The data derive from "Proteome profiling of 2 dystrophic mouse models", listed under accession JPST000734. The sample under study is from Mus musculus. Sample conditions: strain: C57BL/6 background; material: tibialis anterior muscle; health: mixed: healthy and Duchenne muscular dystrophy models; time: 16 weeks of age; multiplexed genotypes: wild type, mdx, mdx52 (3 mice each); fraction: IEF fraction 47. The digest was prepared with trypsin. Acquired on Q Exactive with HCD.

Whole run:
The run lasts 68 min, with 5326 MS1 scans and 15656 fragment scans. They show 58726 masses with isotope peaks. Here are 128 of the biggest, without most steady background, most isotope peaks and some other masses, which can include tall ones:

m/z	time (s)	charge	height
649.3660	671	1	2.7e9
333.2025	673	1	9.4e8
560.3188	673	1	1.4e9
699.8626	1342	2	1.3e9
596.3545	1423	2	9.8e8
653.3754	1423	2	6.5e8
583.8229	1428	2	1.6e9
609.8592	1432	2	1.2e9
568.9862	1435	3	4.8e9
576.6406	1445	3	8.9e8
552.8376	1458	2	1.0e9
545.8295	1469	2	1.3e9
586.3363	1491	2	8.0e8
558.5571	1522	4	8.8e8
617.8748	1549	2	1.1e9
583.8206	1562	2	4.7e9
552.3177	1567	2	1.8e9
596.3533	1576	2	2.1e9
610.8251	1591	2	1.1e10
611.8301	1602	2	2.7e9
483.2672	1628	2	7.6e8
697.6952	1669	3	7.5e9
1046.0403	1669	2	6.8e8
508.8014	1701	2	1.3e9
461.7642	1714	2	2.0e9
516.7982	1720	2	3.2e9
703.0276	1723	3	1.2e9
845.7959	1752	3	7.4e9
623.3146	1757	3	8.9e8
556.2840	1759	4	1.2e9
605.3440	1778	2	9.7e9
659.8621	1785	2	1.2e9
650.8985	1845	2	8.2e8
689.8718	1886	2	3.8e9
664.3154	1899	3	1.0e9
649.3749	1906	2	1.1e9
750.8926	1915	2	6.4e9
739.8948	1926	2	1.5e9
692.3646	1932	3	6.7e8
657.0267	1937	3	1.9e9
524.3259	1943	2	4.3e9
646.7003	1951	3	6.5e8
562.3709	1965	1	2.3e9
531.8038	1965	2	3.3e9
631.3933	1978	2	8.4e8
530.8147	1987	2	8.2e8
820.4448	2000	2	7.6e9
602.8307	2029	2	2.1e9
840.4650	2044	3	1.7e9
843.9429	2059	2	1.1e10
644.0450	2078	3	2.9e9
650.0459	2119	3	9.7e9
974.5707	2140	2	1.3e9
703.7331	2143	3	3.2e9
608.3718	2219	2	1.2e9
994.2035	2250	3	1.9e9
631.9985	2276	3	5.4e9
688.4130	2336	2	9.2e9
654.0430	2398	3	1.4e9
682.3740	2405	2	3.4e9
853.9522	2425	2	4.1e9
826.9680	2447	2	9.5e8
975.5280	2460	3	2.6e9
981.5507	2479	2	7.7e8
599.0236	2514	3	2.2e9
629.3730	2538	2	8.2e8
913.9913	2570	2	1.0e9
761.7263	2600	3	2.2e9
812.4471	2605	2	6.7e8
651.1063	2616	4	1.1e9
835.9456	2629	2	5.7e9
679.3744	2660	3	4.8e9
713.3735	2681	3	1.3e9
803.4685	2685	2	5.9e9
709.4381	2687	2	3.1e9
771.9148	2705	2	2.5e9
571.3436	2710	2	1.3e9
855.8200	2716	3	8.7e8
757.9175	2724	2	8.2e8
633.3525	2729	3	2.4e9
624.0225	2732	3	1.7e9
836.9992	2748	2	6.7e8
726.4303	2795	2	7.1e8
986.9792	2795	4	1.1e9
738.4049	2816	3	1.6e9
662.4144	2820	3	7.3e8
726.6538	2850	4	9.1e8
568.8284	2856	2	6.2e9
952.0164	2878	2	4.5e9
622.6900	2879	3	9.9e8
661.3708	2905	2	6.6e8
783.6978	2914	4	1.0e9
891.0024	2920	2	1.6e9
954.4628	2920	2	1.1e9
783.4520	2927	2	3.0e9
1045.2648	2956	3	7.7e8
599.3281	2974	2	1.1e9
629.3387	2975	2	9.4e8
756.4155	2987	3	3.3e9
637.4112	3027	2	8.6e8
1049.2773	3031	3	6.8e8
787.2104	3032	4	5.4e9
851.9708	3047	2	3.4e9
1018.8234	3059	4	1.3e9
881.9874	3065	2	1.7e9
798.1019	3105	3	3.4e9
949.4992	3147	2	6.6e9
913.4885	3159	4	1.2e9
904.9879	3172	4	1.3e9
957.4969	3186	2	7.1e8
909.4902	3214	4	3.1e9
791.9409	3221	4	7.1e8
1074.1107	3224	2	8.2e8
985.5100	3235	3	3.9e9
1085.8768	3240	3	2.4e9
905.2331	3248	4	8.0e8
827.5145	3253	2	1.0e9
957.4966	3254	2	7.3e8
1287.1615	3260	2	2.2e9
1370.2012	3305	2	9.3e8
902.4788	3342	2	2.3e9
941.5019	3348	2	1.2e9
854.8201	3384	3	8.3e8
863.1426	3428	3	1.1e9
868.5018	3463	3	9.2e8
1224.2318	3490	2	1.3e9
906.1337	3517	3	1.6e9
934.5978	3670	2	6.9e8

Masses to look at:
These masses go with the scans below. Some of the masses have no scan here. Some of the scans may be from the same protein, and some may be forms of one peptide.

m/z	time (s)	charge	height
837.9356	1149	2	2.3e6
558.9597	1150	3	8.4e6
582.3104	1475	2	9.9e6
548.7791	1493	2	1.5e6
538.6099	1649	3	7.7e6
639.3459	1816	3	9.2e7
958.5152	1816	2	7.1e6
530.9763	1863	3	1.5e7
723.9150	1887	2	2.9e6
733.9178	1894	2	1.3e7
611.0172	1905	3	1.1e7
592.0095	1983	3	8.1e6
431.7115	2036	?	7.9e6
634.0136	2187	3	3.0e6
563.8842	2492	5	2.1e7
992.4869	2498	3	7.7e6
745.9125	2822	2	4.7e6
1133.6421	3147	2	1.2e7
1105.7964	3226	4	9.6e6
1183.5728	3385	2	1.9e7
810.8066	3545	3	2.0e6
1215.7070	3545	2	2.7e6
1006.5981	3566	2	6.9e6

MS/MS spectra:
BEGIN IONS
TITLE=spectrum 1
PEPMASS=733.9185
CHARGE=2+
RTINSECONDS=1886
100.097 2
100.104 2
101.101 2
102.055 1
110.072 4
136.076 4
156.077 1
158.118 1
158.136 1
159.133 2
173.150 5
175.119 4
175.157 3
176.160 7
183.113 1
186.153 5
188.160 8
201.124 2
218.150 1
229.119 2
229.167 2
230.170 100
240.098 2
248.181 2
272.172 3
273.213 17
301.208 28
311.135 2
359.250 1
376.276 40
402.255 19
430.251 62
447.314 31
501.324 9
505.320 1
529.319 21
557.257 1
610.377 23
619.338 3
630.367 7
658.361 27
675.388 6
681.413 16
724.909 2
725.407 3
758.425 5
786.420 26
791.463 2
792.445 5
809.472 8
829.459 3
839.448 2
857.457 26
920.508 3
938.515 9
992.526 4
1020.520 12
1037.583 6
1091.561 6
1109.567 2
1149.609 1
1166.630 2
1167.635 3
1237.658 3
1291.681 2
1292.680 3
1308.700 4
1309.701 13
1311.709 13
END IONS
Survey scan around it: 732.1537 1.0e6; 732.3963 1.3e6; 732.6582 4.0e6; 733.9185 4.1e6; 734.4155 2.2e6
Interpretation: (tmt)-AEVEQAYAK(tmt) (prob. 0.99)
Protein: Cdc42-interacting protein 4 (Trip10, Q8CJ53)
Labelled peaks: 376.276 y1, 447.314 y2, 610.377 y3, 681.413 y4, 809.472 y5, 938.515 y6, 1037.583 y7, 1166.630 y8, 301.208 b1, 430.251 b2, 529.319 b3, 658.361 b4, 786.420 b5, 857.457 b6, 1020.520 b7, 1091.561 b8, 359.250 y1-NH3, 792.445 y5-NH3, 920.508 y6-H2O, 1149.609 y8-NH3, 839.448 b6-H2O, 273.213 a1, 402.255 a2, 501.324 a3, 630.367 a4, 758.425 a5, 829.459 a6, 992.526 a7, 724.909 prec-H2O^2+, 725.407 prec-NH3^2+, 201.124 int. EV-CO, 229.119 int. EV, 102.055 E immonium, 136.076 Y immonium, 230.170 tag ion, 1167.635 y8 iso1

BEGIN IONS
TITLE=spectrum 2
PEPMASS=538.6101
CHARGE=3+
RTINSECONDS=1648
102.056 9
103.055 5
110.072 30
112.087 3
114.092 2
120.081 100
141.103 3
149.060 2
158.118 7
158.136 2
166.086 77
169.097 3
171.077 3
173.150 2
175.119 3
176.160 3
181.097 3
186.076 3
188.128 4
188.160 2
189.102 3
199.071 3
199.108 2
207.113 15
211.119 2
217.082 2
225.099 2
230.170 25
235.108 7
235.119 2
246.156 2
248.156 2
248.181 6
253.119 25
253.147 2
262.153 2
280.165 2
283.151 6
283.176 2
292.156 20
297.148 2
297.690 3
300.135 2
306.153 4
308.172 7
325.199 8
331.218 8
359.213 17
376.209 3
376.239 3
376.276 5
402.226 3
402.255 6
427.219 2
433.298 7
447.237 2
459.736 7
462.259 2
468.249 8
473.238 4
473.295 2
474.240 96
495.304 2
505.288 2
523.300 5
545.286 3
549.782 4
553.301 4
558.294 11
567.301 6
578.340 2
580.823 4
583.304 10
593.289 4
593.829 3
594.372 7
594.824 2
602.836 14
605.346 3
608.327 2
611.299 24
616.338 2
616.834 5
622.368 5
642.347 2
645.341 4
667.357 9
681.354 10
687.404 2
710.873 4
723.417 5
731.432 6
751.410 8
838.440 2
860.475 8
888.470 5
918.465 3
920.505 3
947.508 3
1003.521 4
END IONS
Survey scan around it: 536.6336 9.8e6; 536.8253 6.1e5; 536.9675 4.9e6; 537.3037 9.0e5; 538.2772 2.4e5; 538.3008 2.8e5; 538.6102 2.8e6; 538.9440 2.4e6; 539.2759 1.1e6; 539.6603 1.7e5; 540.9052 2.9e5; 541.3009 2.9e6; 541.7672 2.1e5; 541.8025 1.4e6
Interpretation: (tmt)-EDHPARPTVESF (prob. 0.99)
Protein: Plectin (Plec, Q9QXS1)
Labelled peaks: 166.086 y1, 253.119 y2, 1003.521 y9, 359.213 b1, 474.240 b2, 611.299 b3, 306.153 b3^2+, 468.249 b6^2+, 567.301 b8^2+, 616.834 b9^2+, 681.354 b10^2+, 235.108 y2-H2O, 593.289 b3-H2O, 297.148 b3-H2O^2+, 918.465 b6-NH3, 459.736 b6-NH3^2+, 558.294 b8-H2O^2+, 331.218 a1, 583.304 a3, 141.103 int. PA-CO, 169.097 int. PA, 181.097 int. PT-H2O, 199.071 int. ES-H2O, 199.108 int. PT, 217.082 int. ES, 235.119 int. HP, 325.199 int. PAR, 427.219 int. PTVE, 462.259 int. HPAR, 523.300 int. PARPT, 622.368 int. PARPTV, 102.056 E immonium, 110.072 H immonium, 112.087 R-NH3 immonium, 120.081 F immonium, 230.170 tag ion

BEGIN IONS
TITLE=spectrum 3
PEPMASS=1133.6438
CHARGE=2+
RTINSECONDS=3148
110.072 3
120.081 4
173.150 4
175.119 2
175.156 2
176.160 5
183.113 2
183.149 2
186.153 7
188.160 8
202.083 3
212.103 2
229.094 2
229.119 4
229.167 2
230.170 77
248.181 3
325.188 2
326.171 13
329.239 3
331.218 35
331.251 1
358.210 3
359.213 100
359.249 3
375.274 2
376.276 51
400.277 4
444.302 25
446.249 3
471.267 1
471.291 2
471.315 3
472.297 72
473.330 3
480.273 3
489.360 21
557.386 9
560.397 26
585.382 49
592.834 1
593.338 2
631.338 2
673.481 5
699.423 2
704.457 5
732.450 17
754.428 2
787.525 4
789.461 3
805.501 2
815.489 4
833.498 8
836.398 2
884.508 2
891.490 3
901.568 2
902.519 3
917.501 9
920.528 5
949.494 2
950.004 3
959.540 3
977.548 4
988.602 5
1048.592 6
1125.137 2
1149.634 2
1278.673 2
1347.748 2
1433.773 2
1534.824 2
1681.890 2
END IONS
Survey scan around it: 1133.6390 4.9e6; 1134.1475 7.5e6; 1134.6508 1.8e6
Interpretation: (tmt)-EIIFTSGATESNNIAIK(tmt) (prob. 0.99)
Protein: Cysteine desulfurase (Nfs1, Q9Z1J3)
Labelled peaks: 376.276 y1, 489.360 y2, 560.397 y3, 673.481 y4, 787.525 y5, 901.568 y6, 988.602 y7, 1433.773 y12, 1534.824 y13, 1681.890 y14, 359.213 b1, 472.297 b2, 585.382 b3, 732.450 b4, 833.498 b5, 920.528 b6, 977.548 b7, 1048.592 b8, 1149.634 b9, 1278.673 b10, 359.249 y1-NH3, 815.489 b5-H2O, 902.519 b6-H2O, 959.540 b7-H2O, 331.218 a1, 444.302 a2, 557.386 a3, 704.457 a4, 805.501 a5, 202.083 int. SN, 229.094 int. NN, 120.081 F immonium, 230.170 tag ion

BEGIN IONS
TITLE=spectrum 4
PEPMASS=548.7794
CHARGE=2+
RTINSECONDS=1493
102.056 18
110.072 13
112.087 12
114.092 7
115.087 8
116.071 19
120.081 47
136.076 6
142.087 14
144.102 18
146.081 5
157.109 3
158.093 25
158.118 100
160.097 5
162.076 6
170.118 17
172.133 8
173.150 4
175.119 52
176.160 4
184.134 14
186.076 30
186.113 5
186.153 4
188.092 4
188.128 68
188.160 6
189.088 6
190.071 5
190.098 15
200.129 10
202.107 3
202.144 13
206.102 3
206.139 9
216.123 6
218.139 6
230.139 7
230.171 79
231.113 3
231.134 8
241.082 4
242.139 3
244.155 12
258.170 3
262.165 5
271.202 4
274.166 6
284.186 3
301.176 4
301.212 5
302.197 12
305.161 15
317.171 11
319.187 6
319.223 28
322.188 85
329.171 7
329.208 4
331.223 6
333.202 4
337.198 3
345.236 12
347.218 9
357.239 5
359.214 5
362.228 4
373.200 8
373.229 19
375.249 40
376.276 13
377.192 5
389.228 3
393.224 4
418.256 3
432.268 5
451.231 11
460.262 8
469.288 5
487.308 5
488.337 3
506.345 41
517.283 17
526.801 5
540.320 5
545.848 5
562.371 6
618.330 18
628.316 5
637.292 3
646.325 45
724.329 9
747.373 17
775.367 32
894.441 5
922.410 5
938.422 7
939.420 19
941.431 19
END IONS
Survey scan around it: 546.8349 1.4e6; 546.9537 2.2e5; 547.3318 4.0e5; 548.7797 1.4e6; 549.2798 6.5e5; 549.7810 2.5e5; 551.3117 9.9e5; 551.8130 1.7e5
Interpretation: (tmt)-E(me)SGEEFR (prob. 0.90)
Protein: Alpha-2-macroglobulin receptor-associated protein (Lrpap1, P55302)
Labelled peaks: 175.119 y1, 322.188 y2, 451.231 y3, 637.292 y5, 724.329 y6, 373.229 b1, 460.262 b2, 517.283 b3, 646.325 b4, 775.367 b5, 157.109 y1-H2O, 158.093 y1-NH3, 305.161 y2-NH3, 628.316 b4-H2O, 345.236 a1, 432.268 a2, 618.330 a4, 747.373 a5, 102.056 E immonium, 112.087 R-NH3 immonium, 120.081 F immonium, 230.171 tag ion

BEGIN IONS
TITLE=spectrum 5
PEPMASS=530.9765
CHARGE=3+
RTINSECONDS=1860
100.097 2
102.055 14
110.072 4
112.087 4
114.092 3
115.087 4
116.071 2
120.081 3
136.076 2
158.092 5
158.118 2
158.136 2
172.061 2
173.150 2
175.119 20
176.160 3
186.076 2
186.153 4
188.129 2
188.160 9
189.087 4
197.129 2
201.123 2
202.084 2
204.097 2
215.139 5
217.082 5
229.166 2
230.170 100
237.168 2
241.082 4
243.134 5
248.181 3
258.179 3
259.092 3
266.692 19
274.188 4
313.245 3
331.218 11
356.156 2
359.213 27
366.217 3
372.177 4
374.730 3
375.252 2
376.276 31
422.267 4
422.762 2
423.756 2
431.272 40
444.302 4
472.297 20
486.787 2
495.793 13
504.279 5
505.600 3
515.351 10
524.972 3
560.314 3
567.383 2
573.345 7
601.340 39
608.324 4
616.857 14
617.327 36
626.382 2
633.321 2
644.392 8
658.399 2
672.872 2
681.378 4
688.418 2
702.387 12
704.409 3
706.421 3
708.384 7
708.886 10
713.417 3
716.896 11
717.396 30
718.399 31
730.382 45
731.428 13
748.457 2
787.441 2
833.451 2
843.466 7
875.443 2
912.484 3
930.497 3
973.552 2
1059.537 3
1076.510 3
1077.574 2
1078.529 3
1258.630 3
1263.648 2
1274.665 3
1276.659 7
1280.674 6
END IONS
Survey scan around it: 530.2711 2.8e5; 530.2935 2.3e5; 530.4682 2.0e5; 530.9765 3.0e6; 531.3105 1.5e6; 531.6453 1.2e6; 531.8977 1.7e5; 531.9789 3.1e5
Interpretation: (tmt)-EIEELK(tmt)SER (prob. 0.99)
Protein: Male-specific lethal 1 homolog (Msl1, Q6PDM1)
Labelled peaks: 175.119 y1, 748.457 y4, 374.730 y4^2+, 431.272 y5^2+, 495.793 y6^2+, 560.314 y7^2+, 616.857 y8^2+, 359.213 b1, 472.297 b2, 601.340 b3, 730.382 b4, 843.466 b5, 158.092 y1-NH3, 731.428 y4-NH3, 366.217 y4-NH3^2+, 422.267 y5-H2O^2+, 422.762 y5-NH3^2+, 973.552 y6-NH3, 486.787 y6-H2O^2+, 331.218 a1, 444.302 a2, 573.345 a3, 702.387 a4, 524.972 prec-H2O^3+, 372.177 int. IEE, 102.055 E immonium, 112.087 R-NH3 immonium, 230.170 tag ion

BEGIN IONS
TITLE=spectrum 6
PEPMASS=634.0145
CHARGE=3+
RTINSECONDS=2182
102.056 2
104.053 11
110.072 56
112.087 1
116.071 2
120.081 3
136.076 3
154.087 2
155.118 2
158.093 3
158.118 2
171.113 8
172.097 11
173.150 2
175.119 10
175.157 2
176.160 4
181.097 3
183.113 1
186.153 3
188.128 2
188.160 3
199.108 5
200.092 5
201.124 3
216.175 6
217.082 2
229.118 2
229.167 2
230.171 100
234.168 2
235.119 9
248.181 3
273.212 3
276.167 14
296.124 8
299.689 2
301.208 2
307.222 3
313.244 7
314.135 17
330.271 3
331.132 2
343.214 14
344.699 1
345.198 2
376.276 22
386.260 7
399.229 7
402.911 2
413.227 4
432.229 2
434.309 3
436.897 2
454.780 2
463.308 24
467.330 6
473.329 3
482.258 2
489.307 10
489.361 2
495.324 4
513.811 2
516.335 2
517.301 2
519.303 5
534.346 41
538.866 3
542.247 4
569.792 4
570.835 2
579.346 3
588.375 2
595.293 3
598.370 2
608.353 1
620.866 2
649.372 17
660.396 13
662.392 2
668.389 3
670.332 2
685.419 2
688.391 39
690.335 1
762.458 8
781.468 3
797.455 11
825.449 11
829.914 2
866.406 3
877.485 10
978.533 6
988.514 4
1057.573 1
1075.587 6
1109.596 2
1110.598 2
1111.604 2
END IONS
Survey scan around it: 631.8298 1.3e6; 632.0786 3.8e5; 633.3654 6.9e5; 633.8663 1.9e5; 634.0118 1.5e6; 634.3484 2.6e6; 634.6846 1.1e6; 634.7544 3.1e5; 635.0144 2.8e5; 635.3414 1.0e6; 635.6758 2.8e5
Interpretation: (tmt)-VMK(succ)HPTDLDASK(tmt) (prob. 0.90)
Protein: Creatine kinase S-type, mitochondrial (Ckmt2, Q6P8J7)
Labelled peaks: 376.276 y1, 463.308 y2, 534.346 y3, 649.372 y4, 762.458 y5, 877.485 y6, 978.533 y7, 1075.587 y8, 688.391 b3, 344.699 b3^2+, 825.449 b4, 413.227 b4^2+, 569.792 b7^2+, 516.335 y3-H2O, 1057.573 y8-H2O, 660.396 a3, 797.455 a4, 171.113 int. PT-CO, 181.097 int. PT-H2O, 199.108 int. PT, 201.124 int. DL-CO, 217.082 int. TD, 229.118 int. DL, 235.119 int. HP, 296.124 int. PTD-H2O, 314.135 int. PTD, 542.247 int. PTDLD, 104.053 M immonium, 110.072 H immonium, 230.171 tag ion

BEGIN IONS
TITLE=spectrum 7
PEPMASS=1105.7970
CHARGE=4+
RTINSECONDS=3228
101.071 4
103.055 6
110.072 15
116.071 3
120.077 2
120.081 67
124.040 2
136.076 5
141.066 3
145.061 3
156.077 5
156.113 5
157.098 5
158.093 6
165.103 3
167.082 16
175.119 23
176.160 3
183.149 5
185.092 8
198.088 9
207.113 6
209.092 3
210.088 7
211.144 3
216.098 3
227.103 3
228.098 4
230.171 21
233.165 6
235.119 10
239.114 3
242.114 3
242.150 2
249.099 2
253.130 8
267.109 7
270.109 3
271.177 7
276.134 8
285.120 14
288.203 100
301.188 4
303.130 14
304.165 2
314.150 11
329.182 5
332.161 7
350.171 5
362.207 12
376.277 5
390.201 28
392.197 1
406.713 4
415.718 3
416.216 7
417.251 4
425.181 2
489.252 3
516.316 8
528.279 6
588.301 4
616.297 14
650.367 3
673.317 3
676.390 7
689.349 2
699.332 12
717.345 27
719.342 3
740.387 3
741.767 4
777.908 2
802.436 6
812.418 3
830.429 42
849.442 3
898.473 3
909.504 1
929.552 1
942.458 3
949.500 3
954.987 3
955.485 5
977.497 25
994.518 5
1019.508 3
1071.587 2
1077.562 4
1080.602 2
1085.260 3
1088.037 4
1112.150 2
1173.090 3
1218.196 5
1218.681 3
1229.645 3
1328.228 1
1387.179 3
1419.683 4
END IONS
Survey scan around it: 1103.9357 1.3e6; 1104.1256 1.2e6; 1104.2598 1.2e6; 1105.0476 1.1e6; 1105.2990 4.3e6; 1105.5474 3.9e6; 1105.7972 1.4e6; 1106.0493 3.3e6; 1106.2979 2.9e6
Interpretation: (tmt)-C(cam)PETLFQPSFIGMESAGIHETTYNSIMK(tmt)C(cam)DIDIR with an M+1 precursor (prob. 0.85)
Protein: Actin, alpha skeletal muscle (Acta1, P68134) (or a close relative)
Labelled peaks: 175.119 y1, 288.203 y2, 516.316 y4, 390.201 b1, 616.297 b3, 717.345 b4, 830.429 b5, 977.497 b6, 158.093 y1-NH3, 271.177 y2-NH3, 699.332 b4-H2O, 812.418 b5-H2O, 1419.683 b10-NH3, 362.207 a1, 588.301 a3, 689.349 a4, 802.436 a5, 949.500 a6, 157.098 int. PS-CO, 167.082 int. PS-H2O, 185.092 int. PS, 198.088 int. SAG-H2O, 209.092 int. PE-H2O, 216.098 int. SAG, 227.103 int. PE, 239.114 int. HE-CO, 242.150 int. AGI, 249.099 int. HE-H2O, 267.109 int. HE, 276.134 int. FQ, 314.150 int. PSF-H2O, 329.182 int. SAGI, 332.161 int. PSF, 101.071 Q immonium, 110.072 H immonium, 120.081 F immonium, 136.076 Y immonium, 230.171 tag ion

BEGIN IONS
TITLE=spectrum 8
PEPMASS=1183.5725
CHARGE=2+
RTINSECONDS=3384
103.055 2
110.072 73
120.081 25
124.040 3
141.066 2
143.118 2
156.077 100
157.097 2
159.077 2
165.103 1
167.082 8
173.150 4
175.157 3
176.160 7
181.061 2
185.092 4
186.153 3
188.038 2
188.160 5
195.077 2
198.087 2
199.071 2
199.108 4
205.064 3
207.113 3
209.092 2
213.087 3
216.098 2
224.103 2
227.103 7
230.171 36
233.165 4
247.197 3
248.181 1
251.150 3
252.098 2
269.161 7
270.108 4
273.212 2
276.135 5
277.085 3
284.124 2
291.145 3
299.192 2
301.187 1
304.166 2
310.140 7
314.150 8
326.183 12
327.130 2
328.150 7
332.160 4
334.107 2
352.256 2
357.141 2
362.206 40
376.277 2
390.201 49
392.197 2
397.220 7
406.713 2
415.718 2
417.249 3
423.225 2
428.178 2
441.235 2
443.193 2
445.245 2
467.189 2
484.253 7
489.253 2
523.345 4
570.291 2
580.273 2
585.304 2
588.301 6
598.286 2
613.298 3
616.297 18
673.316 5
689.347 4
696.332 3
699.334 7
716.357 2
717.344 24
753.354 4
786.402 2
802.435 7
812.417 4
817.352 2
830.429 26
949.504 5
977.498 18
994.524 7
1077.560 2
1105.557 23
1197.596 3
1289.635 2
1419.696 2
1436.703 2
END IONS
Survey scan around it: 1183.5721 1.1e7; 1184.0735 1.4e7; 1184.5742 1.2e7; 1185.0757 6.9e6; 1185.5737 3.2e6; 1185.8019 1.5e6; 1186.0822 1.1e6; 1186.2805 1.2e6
Interpretation: (tmt)-C(cam)PETLFQPSFIGM(ox)ESAGIH (prob. 0.99)
Protein: Actin, alpha skeletal muscle (Acta1, P68134) (or a close relative)
Labelled peaks: 156.077 y1, 269.161 y2, 326.183 y3, 397.220 y4, 484.253 y5, 613.298 y6, 817.352 y8, 390.201 b1, 616.297 b3, 717.344 b4, 830.429 b5, 977.498 b6, 1105.557 b7, 1289.635 b9, 1436.703 b10, 251.150 y2-H2O, 696.332 y7-CH4SO, 753.354 y8-CH4SO, 1197.596 y12-CH4SO, 598.286 b3-H2O, 699.334 b4-H2O, 812.417 b5-H2O, 1419.696 b10-NH3, 362.206 a1, 588.301 a3, 689.347 a4, 802.435 a5, 949.504 a6, 1077.560 a7, 141.066 int. SA-H2O, 157.097 int. PS-CO, 159.077 int. SA, 167.082 int. PS-H2O, 185.092 int. PS, 198.087 int. SAG-H2O, 199.108 int. PE-CO, 205.064 int. GM(ox), 209.092 int. PE-H2O, 216.098 int. SAG, 227.103 int. PE, 276.135 int. FQ, 277.085 int. M(ox)E, 310.140 int. PET-H2O, 314.150 int. PSF-H2O, 328.150 int. PET, 332.160 int. PSF, 334.107 int. GM(ox)E, 441.235 int. PETL, 445.245 int. PSFI, 110.072 H immonium, 120.081 F immonium, 230.171 tag ion

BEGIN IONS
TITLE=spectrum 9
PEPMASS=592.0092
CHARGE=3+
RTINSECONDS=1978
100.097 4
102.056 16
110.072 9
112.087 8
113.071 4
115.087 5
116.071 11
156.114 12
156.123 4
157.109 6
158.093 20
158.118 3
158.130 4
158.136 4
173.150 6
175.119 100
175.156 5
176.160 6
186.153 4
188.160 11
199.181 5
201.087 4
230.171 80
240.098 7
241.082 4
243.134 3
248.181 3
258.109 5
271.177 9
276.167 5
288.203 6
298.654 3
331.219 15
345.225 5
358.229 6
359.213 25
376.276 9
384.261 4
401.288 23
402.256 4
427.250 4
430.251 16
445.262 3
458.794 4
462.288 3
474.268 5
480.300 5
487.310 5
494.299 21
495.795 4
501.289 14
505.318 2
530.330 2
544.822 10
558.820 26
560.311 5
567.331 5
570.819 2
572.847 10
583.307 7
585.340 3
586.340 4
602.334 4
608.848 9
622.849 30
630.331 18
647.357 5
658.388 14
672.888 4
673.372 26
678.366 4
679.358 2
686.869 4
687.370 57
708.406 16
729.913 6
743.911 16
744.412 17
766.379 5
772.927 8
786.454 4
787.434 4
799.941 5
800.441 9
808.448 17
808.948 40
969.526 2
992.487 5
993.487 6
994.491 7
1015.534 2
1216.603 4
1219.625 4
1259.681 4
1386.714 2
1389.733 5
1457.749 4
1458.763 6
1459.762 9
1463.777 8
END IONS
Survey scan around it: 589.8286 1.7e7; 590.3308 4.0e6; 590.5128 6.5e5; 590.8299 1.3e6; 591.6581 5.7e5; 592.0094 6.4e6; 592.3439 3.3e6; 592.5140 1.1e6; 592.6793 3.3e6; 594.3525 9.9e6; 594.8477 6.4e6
Interpretation: (tmt)-EAAEK(tmt)EQELLR (prob. 0.99)
Protein: Guanylate-binding protein 7 (Gbp7, Q91Z40)
Labelled peaks: 175.119 y1, 288.203 y2, 401.288 y3, 530.330 y4, 658.388 y5, 787.434 y6, 572.847 y7^2+, 672.888 y9^2+, 708.406 y10^2+, 359.213 b1, 430.251 b2, 501.289 b3, 630.331 b4, 494.299 b5^2+, 558.820 b6^2+, 622.849 b7^2+, 687.370 b8^2+, 743.911 b9^2+, 157.109 y1-H2O, 158.093 y1-NH3, 271.177 y2-NH3, 384.261 y3-NH3, 678.366 b8-H2O^2+, 331.219 a1, 402.256 a2, 602.334 a4, 586.340 prec-NH3^3+, 201.087 int. AE, 240.098 int. EQ-H2O, 243.134 int. EL, 258.109 int. EQ, 487.310 int. EK(tmt), 744.412 int. EK(tmt)EQ, 102.056 E immonium, 112.087 R-NH3 immonium, 230.171 tag ion

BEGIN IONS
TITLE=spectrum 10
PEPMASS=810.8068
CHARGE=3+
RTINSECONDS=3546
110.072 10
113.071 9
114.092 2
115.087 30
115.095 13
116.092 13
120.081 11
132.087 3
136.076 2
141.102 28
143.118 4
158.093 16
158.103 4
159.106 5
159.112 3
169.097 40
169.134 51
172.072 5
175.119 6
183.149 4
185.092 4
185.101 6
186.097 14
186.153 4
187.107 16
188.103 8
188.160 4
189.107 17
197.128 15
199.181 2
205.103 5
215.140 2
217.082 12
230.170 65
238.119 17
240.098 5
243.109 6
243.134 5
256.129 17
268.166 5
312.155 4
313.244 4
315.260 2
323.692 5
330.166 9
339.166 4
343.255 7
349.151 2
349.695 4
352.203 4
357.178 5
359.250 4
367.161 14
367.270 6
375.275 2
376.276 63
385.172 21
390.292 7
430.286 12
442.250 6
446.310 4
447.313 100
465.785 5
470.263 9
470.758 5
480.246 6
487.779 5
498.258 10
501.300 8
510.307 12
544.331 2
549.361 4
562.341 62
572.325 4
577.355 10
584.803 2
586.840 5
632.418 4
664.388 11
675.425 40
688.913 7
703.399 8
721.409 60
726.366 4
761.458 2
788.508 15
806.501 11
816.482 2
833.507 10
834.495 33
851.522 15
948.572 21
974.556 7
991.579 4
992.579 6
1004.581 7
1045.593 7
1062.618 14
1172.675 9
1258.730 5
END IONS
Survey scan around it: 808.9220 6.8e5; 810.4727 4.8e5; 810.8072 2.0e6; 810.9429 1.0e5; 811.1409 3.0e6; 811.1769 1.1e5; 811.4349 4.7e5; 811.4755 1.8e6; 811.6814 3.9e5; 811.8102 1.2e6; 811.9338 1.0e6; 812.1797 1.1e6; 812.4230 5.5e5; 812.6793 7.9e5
Interpretation: (tmt)-LSFSGLR(cit)APVPASELLDAK(tmt) (prob. 0.90)
Protein: Plectin (Plec, Q9QXS1)
Labelled peaks: 376.276 y1, 447.313 y2, 562.341 y3, 675.425 y4, 788.508 y5, 1004.581 y7, 1172.675 y9, 586.840 y9^2+, 343.255 b1, 430.286 b2, 577.355 b3, 664.388 b4, 721.409 b5, 834.495 b6, 991.579 b7, 1062.618 b8, 1258.730 b10, 359.250 y1-NH3, 544.331 y3-H2O, 703.399 b5-H2O, 816.482 b6-H2O, 974.556 b7-NH3, 487.779 b7-NH3^2+, 1045.593 b8-NH3, 315.260 a1, 549.361 a3, 806.501 a6, 141.102 int. AP-CO, 169.097 int. AP, 169.134 int. PV-CO, 197.128 int. PV, 215.140 int. EL-CO, 217.082 int. SE, 238.119 int. PAS-H2O, 243.134 int. EL, 256.129 int. PAS, 268.166 int. APV, 312.155 int. SEL-H2O, 330.166 int. SEL, 385.172 int. PASE, 498.258 int. PASEL, 120.081 F immonium, 230.170 tag ion

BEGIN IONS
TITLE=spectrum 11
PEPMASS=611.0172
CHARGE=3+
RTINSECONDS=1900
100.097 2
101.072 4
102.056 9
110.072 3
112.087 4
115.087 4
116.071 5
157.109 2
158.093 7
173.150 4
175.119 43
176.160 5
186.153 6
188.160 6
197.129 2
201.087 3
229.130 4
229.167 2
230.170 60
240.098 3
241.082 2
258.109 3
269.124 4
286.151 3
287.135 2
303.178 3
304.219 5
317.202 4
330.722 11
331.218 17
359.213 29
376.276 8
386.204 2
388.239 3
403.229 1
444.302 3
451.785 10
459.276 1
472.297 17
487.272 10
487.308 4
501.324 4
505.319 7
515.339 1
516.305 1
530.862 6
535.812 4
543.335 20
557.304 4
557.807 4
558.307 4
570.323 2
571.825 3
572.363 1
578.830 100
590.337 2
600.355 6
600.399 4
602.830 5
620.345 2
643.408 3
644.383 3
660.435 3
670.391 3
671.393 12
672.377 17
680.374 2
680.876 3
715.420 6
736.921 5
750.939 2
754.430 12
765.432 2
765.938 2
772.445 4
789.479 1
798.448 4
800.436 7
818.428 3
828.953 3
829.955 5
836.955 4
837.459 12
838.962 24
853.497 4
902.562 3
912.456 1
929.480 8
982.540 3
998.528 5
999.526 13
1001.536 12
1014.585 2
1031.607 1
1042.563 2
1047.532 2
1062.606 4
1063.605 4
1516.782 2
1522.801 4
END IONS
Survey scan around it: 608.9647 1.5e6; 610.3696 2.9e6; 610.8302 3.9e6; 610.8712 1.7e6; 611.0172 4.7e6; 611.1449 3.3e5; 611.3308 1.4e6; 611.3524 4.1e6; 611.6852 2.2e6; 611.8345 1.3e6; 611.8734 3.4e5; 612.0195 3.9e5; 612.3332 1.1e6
Interpretation: (tmt)-ELAEQELEK(tmt)QR (prob. 0.99)
Protein: Plectin (Plec, Q9QXS1)
Labelled peaks: 175.119 y1, 303.178 y2, 660.435 y3, 330.722 y3^2+, 789.479 y4, 902.562 y5, 451.785 y5^2+, 1031.607 y6, 516.305 y6^2+, 680.374 y9^2+, 736.921 y10^2+, 359.213 b1, 472.297 b2, 543.335 b3, 672.377 b4, 800.436 b5, 929.480 b6, 1042.563 b7, 157.109 y1-H2O, 158.093 y1-NH3, 286.151 y2-NH3, 643.408 y3-NH3, 772.445 y4-NH3, 1014.585 y6-NH3, 571.825 y7-NH3^2+, 912.456 b6-NH3, 331.218 a1, 444.302 a2, 515.339 a3, 644.383 a4, 101.072 Q immonium, 102.056 E immonium, 112.087 R-NH3 immonium, 230.170 tag ion, 680.876 y9^2+ iso1

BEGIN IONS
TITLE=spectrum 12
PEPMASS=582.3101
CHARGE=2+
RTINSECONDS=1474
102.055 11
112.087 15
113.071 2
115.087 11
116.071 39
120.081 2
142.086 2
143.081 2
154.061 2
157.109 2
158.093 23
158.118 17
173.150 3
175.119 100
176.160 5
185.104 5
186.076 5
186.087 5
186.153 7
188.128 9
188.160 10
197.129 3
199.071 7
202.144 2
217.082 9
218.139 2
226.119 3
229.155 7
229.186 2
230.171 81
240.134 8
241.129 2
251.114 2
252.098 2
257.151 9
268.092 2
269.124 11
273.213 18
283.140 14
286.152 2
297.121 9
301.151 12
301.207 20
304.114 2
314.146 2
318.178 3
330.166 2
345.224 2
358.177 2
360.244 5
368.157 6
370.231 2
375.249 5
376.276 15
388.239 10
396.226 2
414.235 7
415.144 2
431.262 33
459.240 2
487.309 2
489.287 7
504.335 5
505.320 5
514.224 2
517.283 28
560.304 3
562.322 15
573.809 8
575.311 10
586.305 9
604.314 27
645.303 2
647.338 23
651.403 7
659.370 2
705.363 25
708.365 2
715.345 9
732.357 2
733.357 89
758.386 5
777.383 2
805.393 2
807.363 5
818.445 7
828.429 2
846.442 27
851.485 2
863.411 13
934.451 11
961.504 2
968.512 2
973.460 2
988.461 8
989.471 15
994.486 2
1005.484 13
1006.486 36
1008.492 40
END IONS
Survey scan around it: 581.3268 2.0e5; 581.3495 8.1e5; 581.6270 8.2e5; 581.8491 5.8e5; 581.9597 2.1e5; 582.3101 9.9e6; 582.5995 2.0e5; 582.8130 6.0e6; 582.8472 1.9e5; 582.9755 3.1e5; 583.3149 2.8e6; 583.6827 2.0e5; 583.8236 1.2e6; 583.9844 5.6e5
Interpretation: (tmt)-ASESELE(me)R (prob. 0.90)
Protein: Plectin (Plec, Q9QXS1)
Labelled peaks: 175.119 y1, 318.178 y2, 431.262 y3, 560.304 y4, 647.338 y5, 863.411 y7, 301.207 b1, 388.239 b2, 517.283 b3, 604.314 b4, 733.357 b5, 846.442 b6, 157.109 y1-H2O, 158.093 y1-NH3, 301.151 y2-NH3, 414.235 y3-NH3, 370.231 b2-H2O, 586.305 b4-H2O, 715.345 b5-H2O, 828.429 b6-H2O, 273.213 a1, 360.244 a2, 489.287 a3, 705.363 a5, 818.445 a6, 199.071 int. SE-H2O, 217.082 int. SE, 229.155 int. LE(me)-CO, 257.151 int. LE(me), 304.114 int. SES, 330.166 int. SEL, 102.055 E immonium, 112.087 R-NH3 immonium, 230.171 tag ion

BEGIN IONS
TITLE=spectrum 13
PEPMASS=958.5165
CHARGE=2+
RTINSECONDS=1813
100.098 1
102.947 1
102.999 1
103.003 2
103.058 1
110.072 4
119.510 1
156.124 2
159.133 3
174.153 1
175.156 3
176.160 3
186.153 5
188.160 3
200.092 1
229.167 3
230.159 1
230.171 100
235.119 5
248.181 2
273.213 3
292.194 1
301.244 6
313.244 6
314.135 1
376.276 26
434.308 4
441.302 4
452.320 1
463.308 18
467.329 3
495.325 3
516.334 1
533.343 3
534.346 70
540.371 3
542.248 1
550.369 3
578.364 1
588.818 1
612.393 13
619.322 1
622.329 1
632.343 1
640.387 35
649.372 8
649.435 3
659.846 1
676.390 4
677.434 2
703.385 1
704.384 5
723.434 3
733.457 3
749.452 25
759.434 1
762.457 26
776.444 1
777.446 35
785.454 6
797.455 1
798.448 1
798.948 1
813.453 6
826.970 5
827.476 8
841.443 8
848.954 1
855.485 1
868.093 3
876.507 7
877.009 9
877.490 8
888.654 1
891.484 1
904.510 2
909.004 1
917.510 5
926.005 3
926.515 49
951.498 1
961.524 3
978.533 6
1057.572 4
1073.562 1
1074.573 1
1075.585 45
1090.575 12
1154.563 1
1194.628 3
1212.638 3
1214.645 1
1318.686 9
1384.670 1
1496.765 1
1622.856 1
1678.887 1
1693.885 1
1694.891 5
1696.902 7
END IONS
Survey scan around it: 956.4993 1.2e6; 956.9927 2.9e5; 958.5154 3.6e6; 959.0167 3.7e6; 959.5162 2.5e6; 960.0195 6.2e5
Against scan 6, the neutral mass is about 16.00 Da heavier. Recurring here: scan 6's y1, y2, y3, y4, y5, y6, y7 and y8. Moved by the same mass: that scan's b3 to 704.384, b4 to 841.443.
Interpretation: (tmt)-VM(ox)K(succ)HPTDLDASK(tmt) (prob. 0.90)
Protein: Creatine kinase S-type, mitochondrial (Ckmt2, Q6P8J7)
Labelled peaks: 376.276 y1, 463.308 y2, 534.346 y3, 649.372 y4, 762.457 y5, 877.490 y6, 978.533 y7, 1075.585 y8, 1212.638 y9, 704.384 b3, 841.443 b4, 1154.563 b7, 516.334 y3-H2O, 632.343 y4-NH3, 1057.572 y8-H2O, 1194.628 y9-H2O, 640.387 b3-CH4SO, 777.446 b4-CH4SO, 1090.575 b7-CH4SO, 1318.686 b9-CH4SO, 301.244 a1, 676.390 a3, 813.453 a4, 926.515 prec-CH4SO^2+, 314.135 int. PTD, 542.248 int. PTDLD, 110.072 H immonium, 230.171 tag ion

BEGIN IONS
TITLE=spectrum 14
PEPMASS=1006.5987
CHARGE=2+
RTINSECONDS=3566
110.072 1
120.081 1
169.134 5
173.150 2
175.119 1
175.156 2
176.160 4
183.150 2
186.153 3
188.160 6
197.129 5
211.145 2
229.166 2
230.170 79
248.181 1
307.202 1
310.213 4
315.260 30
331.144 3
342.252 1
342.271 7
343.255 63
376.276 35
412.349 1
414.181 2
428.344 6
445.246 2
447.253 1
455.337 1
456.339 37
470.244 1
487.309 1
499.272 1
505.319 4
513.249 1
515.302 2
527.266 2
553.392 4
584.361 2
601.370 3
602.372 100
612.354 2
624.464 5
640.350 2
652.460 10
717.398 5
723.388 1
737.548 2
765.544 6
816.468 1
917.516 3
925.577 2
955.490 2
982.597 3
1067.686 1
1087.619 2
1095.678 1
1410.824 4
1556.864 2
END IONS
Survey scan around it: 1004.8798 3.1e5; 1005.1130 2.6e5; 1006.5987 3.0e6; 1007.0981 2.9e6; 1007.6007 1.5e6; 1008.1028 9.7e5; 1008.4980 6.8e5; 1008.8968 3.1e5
Interpretation: (tmt)-ILPVLC(cam)GLTVDPEK(tmt) (prob. 0.99)
Protein: N-terminal kinase-like protein (Scyl1, Q9EQC5)
Labelled peaks: 376.276 y1, 505.319 y2, 602.372 y3, 717.398 y4, 816.468 y5, 917.516 y6, 1087.619 y8, 1556.864 y12, 343.255 b1, 456.339 b2, 553.392 b3, 652.460 b4, 765.544 b5, 925.577 b6, 982.597 b7, 1095.678 b8, 1410.824 b11, 487.309 y2-H2O, 584.361 y3-H2O, 315.260 a1, 428.344 a2, 624.464 a4, 737.548 a5, 1067.686 a8, 169.134 int. PV-CO, 183.150 int. LP-CO, 197.129 int. PV, 211.145 int. LP, 310.213 int. LPV, 331.144 int. LC(cam)G, 470.244 int. PVLC(cam), 527.266 int. PVLC(cam)G, 640.350 int. PVLC(cam)GL, 230.170 tag ion

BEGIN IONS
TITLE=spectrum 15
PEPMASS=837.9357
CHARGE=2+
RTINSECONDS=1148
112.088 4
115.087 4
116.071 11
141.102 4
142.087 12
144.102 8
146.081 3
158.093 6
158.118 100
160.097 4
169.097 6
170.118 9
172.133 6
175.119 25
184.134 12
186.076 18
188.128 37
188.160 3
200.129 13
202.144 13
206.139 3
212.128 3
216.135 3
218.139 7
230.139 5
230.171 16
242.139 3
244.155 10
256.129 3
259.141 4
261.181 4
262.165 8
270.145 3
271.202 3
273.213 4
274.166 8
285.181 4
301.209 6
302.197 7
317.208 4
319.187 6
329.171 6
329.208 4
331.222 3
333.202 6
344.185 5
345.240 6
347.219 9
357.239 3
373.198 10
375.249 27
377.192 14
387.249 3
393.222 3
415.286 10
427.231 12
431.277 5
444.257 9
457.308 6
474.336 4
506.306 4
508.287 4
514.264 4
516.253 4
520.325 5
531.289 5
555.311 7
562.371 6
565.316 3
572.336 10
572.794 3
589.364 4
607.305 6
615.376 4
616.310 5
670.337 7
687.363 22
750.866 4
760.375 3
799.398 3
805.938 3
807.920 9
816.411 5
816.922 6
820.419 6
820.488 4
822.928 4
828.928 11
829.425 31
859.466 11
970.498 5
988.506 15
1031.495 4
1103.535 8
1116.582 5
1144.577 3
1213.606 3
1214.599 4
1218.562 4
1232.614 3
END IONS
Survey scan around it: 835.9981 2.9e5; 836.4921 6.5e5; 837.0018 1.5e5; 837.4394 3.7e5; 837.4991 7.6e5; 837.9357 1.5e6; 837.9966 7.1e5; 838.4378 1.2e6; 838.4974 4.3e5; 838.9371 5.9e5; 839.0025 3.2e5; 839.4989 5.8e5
Interpretation: (tmt)-ARN(deam)DESQLSPATR (prob. 0.99)
Protein: Plectin (Plec, Q9QXS1)
Labelled peaks: 175.119 y1, 444.257 y4, 531.289 y5, 859.466 y8, 988.506 y9, 1103.535 y10, 1218.562 y11, 301.209 b1, 457.308 b2, 572.336 b3, 687.363 b4, 816.411 b5, 1031.495 b7, 516.253 b7^2+, 1144.577 b8, 572.794 b8^2+, 616.310 b9^2+, 158.093 y1-NH3, 259.141 y2-NH3, 427.231 y4-NH3, 514.264 y5-NH3, 970.498 y9-H2O, 555.311 b3-NH3, 670.337 b4-NH3, 1213.606 b9-H2O, 607.305 b9-H2O^2+, 273.213 a1, 1116.582 a8, 828.928 prec-H2O^2+, 829.425 prec-NH3^2+, 256.129 int. SPA, 270.145 int. PAT, 112.088 R-NH3 immonium, 230.171 tag ion, 1214.599 b9-H2O iso1

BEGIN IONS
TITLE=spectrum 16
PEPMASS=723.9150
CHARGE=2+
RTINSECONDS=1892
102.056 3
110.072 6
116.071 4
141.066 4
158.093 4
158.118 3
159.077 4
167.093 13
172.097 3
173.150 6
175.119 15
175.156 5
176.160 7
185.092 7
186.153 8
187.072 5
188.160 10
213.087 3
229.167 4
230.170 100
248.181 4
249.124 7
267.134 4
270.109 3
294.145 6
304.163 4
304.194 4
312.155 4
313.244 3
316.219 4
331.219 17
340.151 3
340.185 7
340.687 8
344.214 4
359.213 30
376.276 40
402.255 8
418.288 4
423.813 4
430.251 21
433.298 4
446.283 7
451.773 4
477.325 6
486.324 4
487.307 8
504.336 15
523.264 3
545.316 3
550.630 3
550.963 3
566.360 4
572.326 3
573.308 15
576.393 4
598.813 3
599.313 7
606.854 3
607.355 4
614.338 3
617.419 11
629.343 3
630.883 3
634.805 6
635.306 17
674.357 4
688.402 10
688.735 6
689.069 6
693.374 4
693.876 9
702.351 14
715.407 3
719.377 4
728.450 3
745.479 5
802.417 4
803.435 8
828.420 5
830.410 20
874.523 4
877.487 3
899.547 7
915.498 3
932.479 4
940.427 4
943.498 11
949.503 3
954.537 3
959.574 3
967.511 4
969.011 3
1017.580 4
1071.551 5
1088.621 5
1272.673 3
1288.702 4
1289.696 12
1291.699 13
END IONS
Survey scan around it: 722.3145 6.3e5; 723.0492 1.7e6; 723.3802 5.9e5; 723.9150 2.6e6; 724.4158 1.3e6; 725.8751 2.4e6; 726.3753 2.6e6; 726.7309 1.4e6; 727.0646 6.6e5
Interpretation: (tmt)-EAE(me)EQLQK(tmt) (prob. 0.90)
Protein: Plectin (Plec, Q9QXS1)
Labelled peaks: 376.276 y1, 504.336 y2, 617.419 y3, 745.479 y4, 874.523 y5, 1017.580 y6, 1088.621 y7, 359.213 b1, 430.251 b2, 573.308 b3, 702.351 b4, 830.410 b5, 943.498 b6, 1071.551 b7, 486.324 y2-H2O, 487.307 y2-NH3, 728.450 y4-NH3, 331.219 a1, 402.255 a2, 545.316 a3, 674.357 a4, 802.417 a5, 915.498 a6, 715.407 prec-NH3^2+, 102.056 E immonium, 230.170 tag ion

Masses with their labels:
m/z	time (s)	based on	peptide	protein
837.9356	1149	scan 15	(tmt)-ARN(deam)DESQLSPATR	Plec
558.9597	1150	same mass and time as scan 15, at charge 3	(tmt)-ARN(deam)DESQLSPATR	Plec
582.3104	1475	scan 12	(tmt)-ASESELE(me)R	Plec
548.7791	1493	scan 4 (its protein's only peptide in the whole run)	(tmt)-E(me)SGEEFR	Lrpap1 (rests on one peptide)
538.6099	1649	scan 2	(tmt)-EDHPARPTVESF	Plec
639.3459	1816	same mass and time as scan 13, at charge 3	(tmt)-VM(ox)K(succ)HPTDLDASK(tmt)	Ckmt2
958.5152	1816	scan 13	(tmt)-VM(ox)K(succ)HPTDLDASK(tmt)	Ckmt2
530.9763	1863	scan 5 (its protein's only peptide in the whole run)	(tmt)-EIEELK(tmt)SER	Msl1 (rests on one peptide)
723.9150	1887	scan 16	(tmt)-EAE(me)EQLQK(tmt)	Plec
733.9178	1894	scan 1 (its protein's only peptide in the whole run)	(tmt)-AEVEQAYAK(tmt)	Trip10 (rests on one peptide)
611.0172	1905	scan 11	(tmt)-ELAEQELEK(tmt)QR	Plec
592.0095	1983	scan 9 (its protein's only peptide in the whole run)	(tmt)-EAAEK(tmt)EQELLR	Gbp7 (rests on one peptide)
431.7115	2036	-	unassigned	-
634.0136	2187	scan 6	(tmt)-VMK(succ)HPTDLDASK(tmt)	Ckmt2
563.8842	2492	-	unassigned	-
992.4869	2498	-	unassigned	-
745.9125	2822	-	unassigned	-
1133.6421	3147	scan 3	(tmt)-EIIFTSGATESNNIAIK(tmt)	Nfs1
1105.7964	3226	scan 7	(tmt)-C(cam)PETLFQPSFIGMESAGIHETTYNSIMK(tmt)C(cam)DIDIR with an M+1 precursor	Acta1 (or a close relative)
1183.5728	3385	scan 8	(tmt)-C(cam)PETLFQPSFIGM(ox)ESAGIH	Acta1 (or a close relative)
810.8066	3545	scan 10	(tmt)-LSFSGLR(cit)APVPASELLDAK(tmt)	Plec
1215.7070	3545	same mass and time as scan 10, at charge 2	(tmt)-LSFSGLR(cit)APVPASELLDAK(tmt)	Plec
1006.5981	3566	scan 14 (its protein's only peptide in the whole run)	(tmt)-ILPVLC(cam)GLTVDPEK(tmt)	Scyl1 (rests on one peptide)

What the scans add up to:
- Scans 2, 10, 11, 12, 15 and 16: 6 peptides of Plectin (Plec, Q9QXS1). These scans cover residues 720-732, 830-841, 878-885, 1833-1843, 2046-2053 and 3447-3465 of its 4691 residues.
- Scans 7 and 8: 2 peptides of Actin, alpha skeletal muscle (Acta1, P68134). These scans cover residues 259-292 of its 377 residues. Each could also come from a close relative.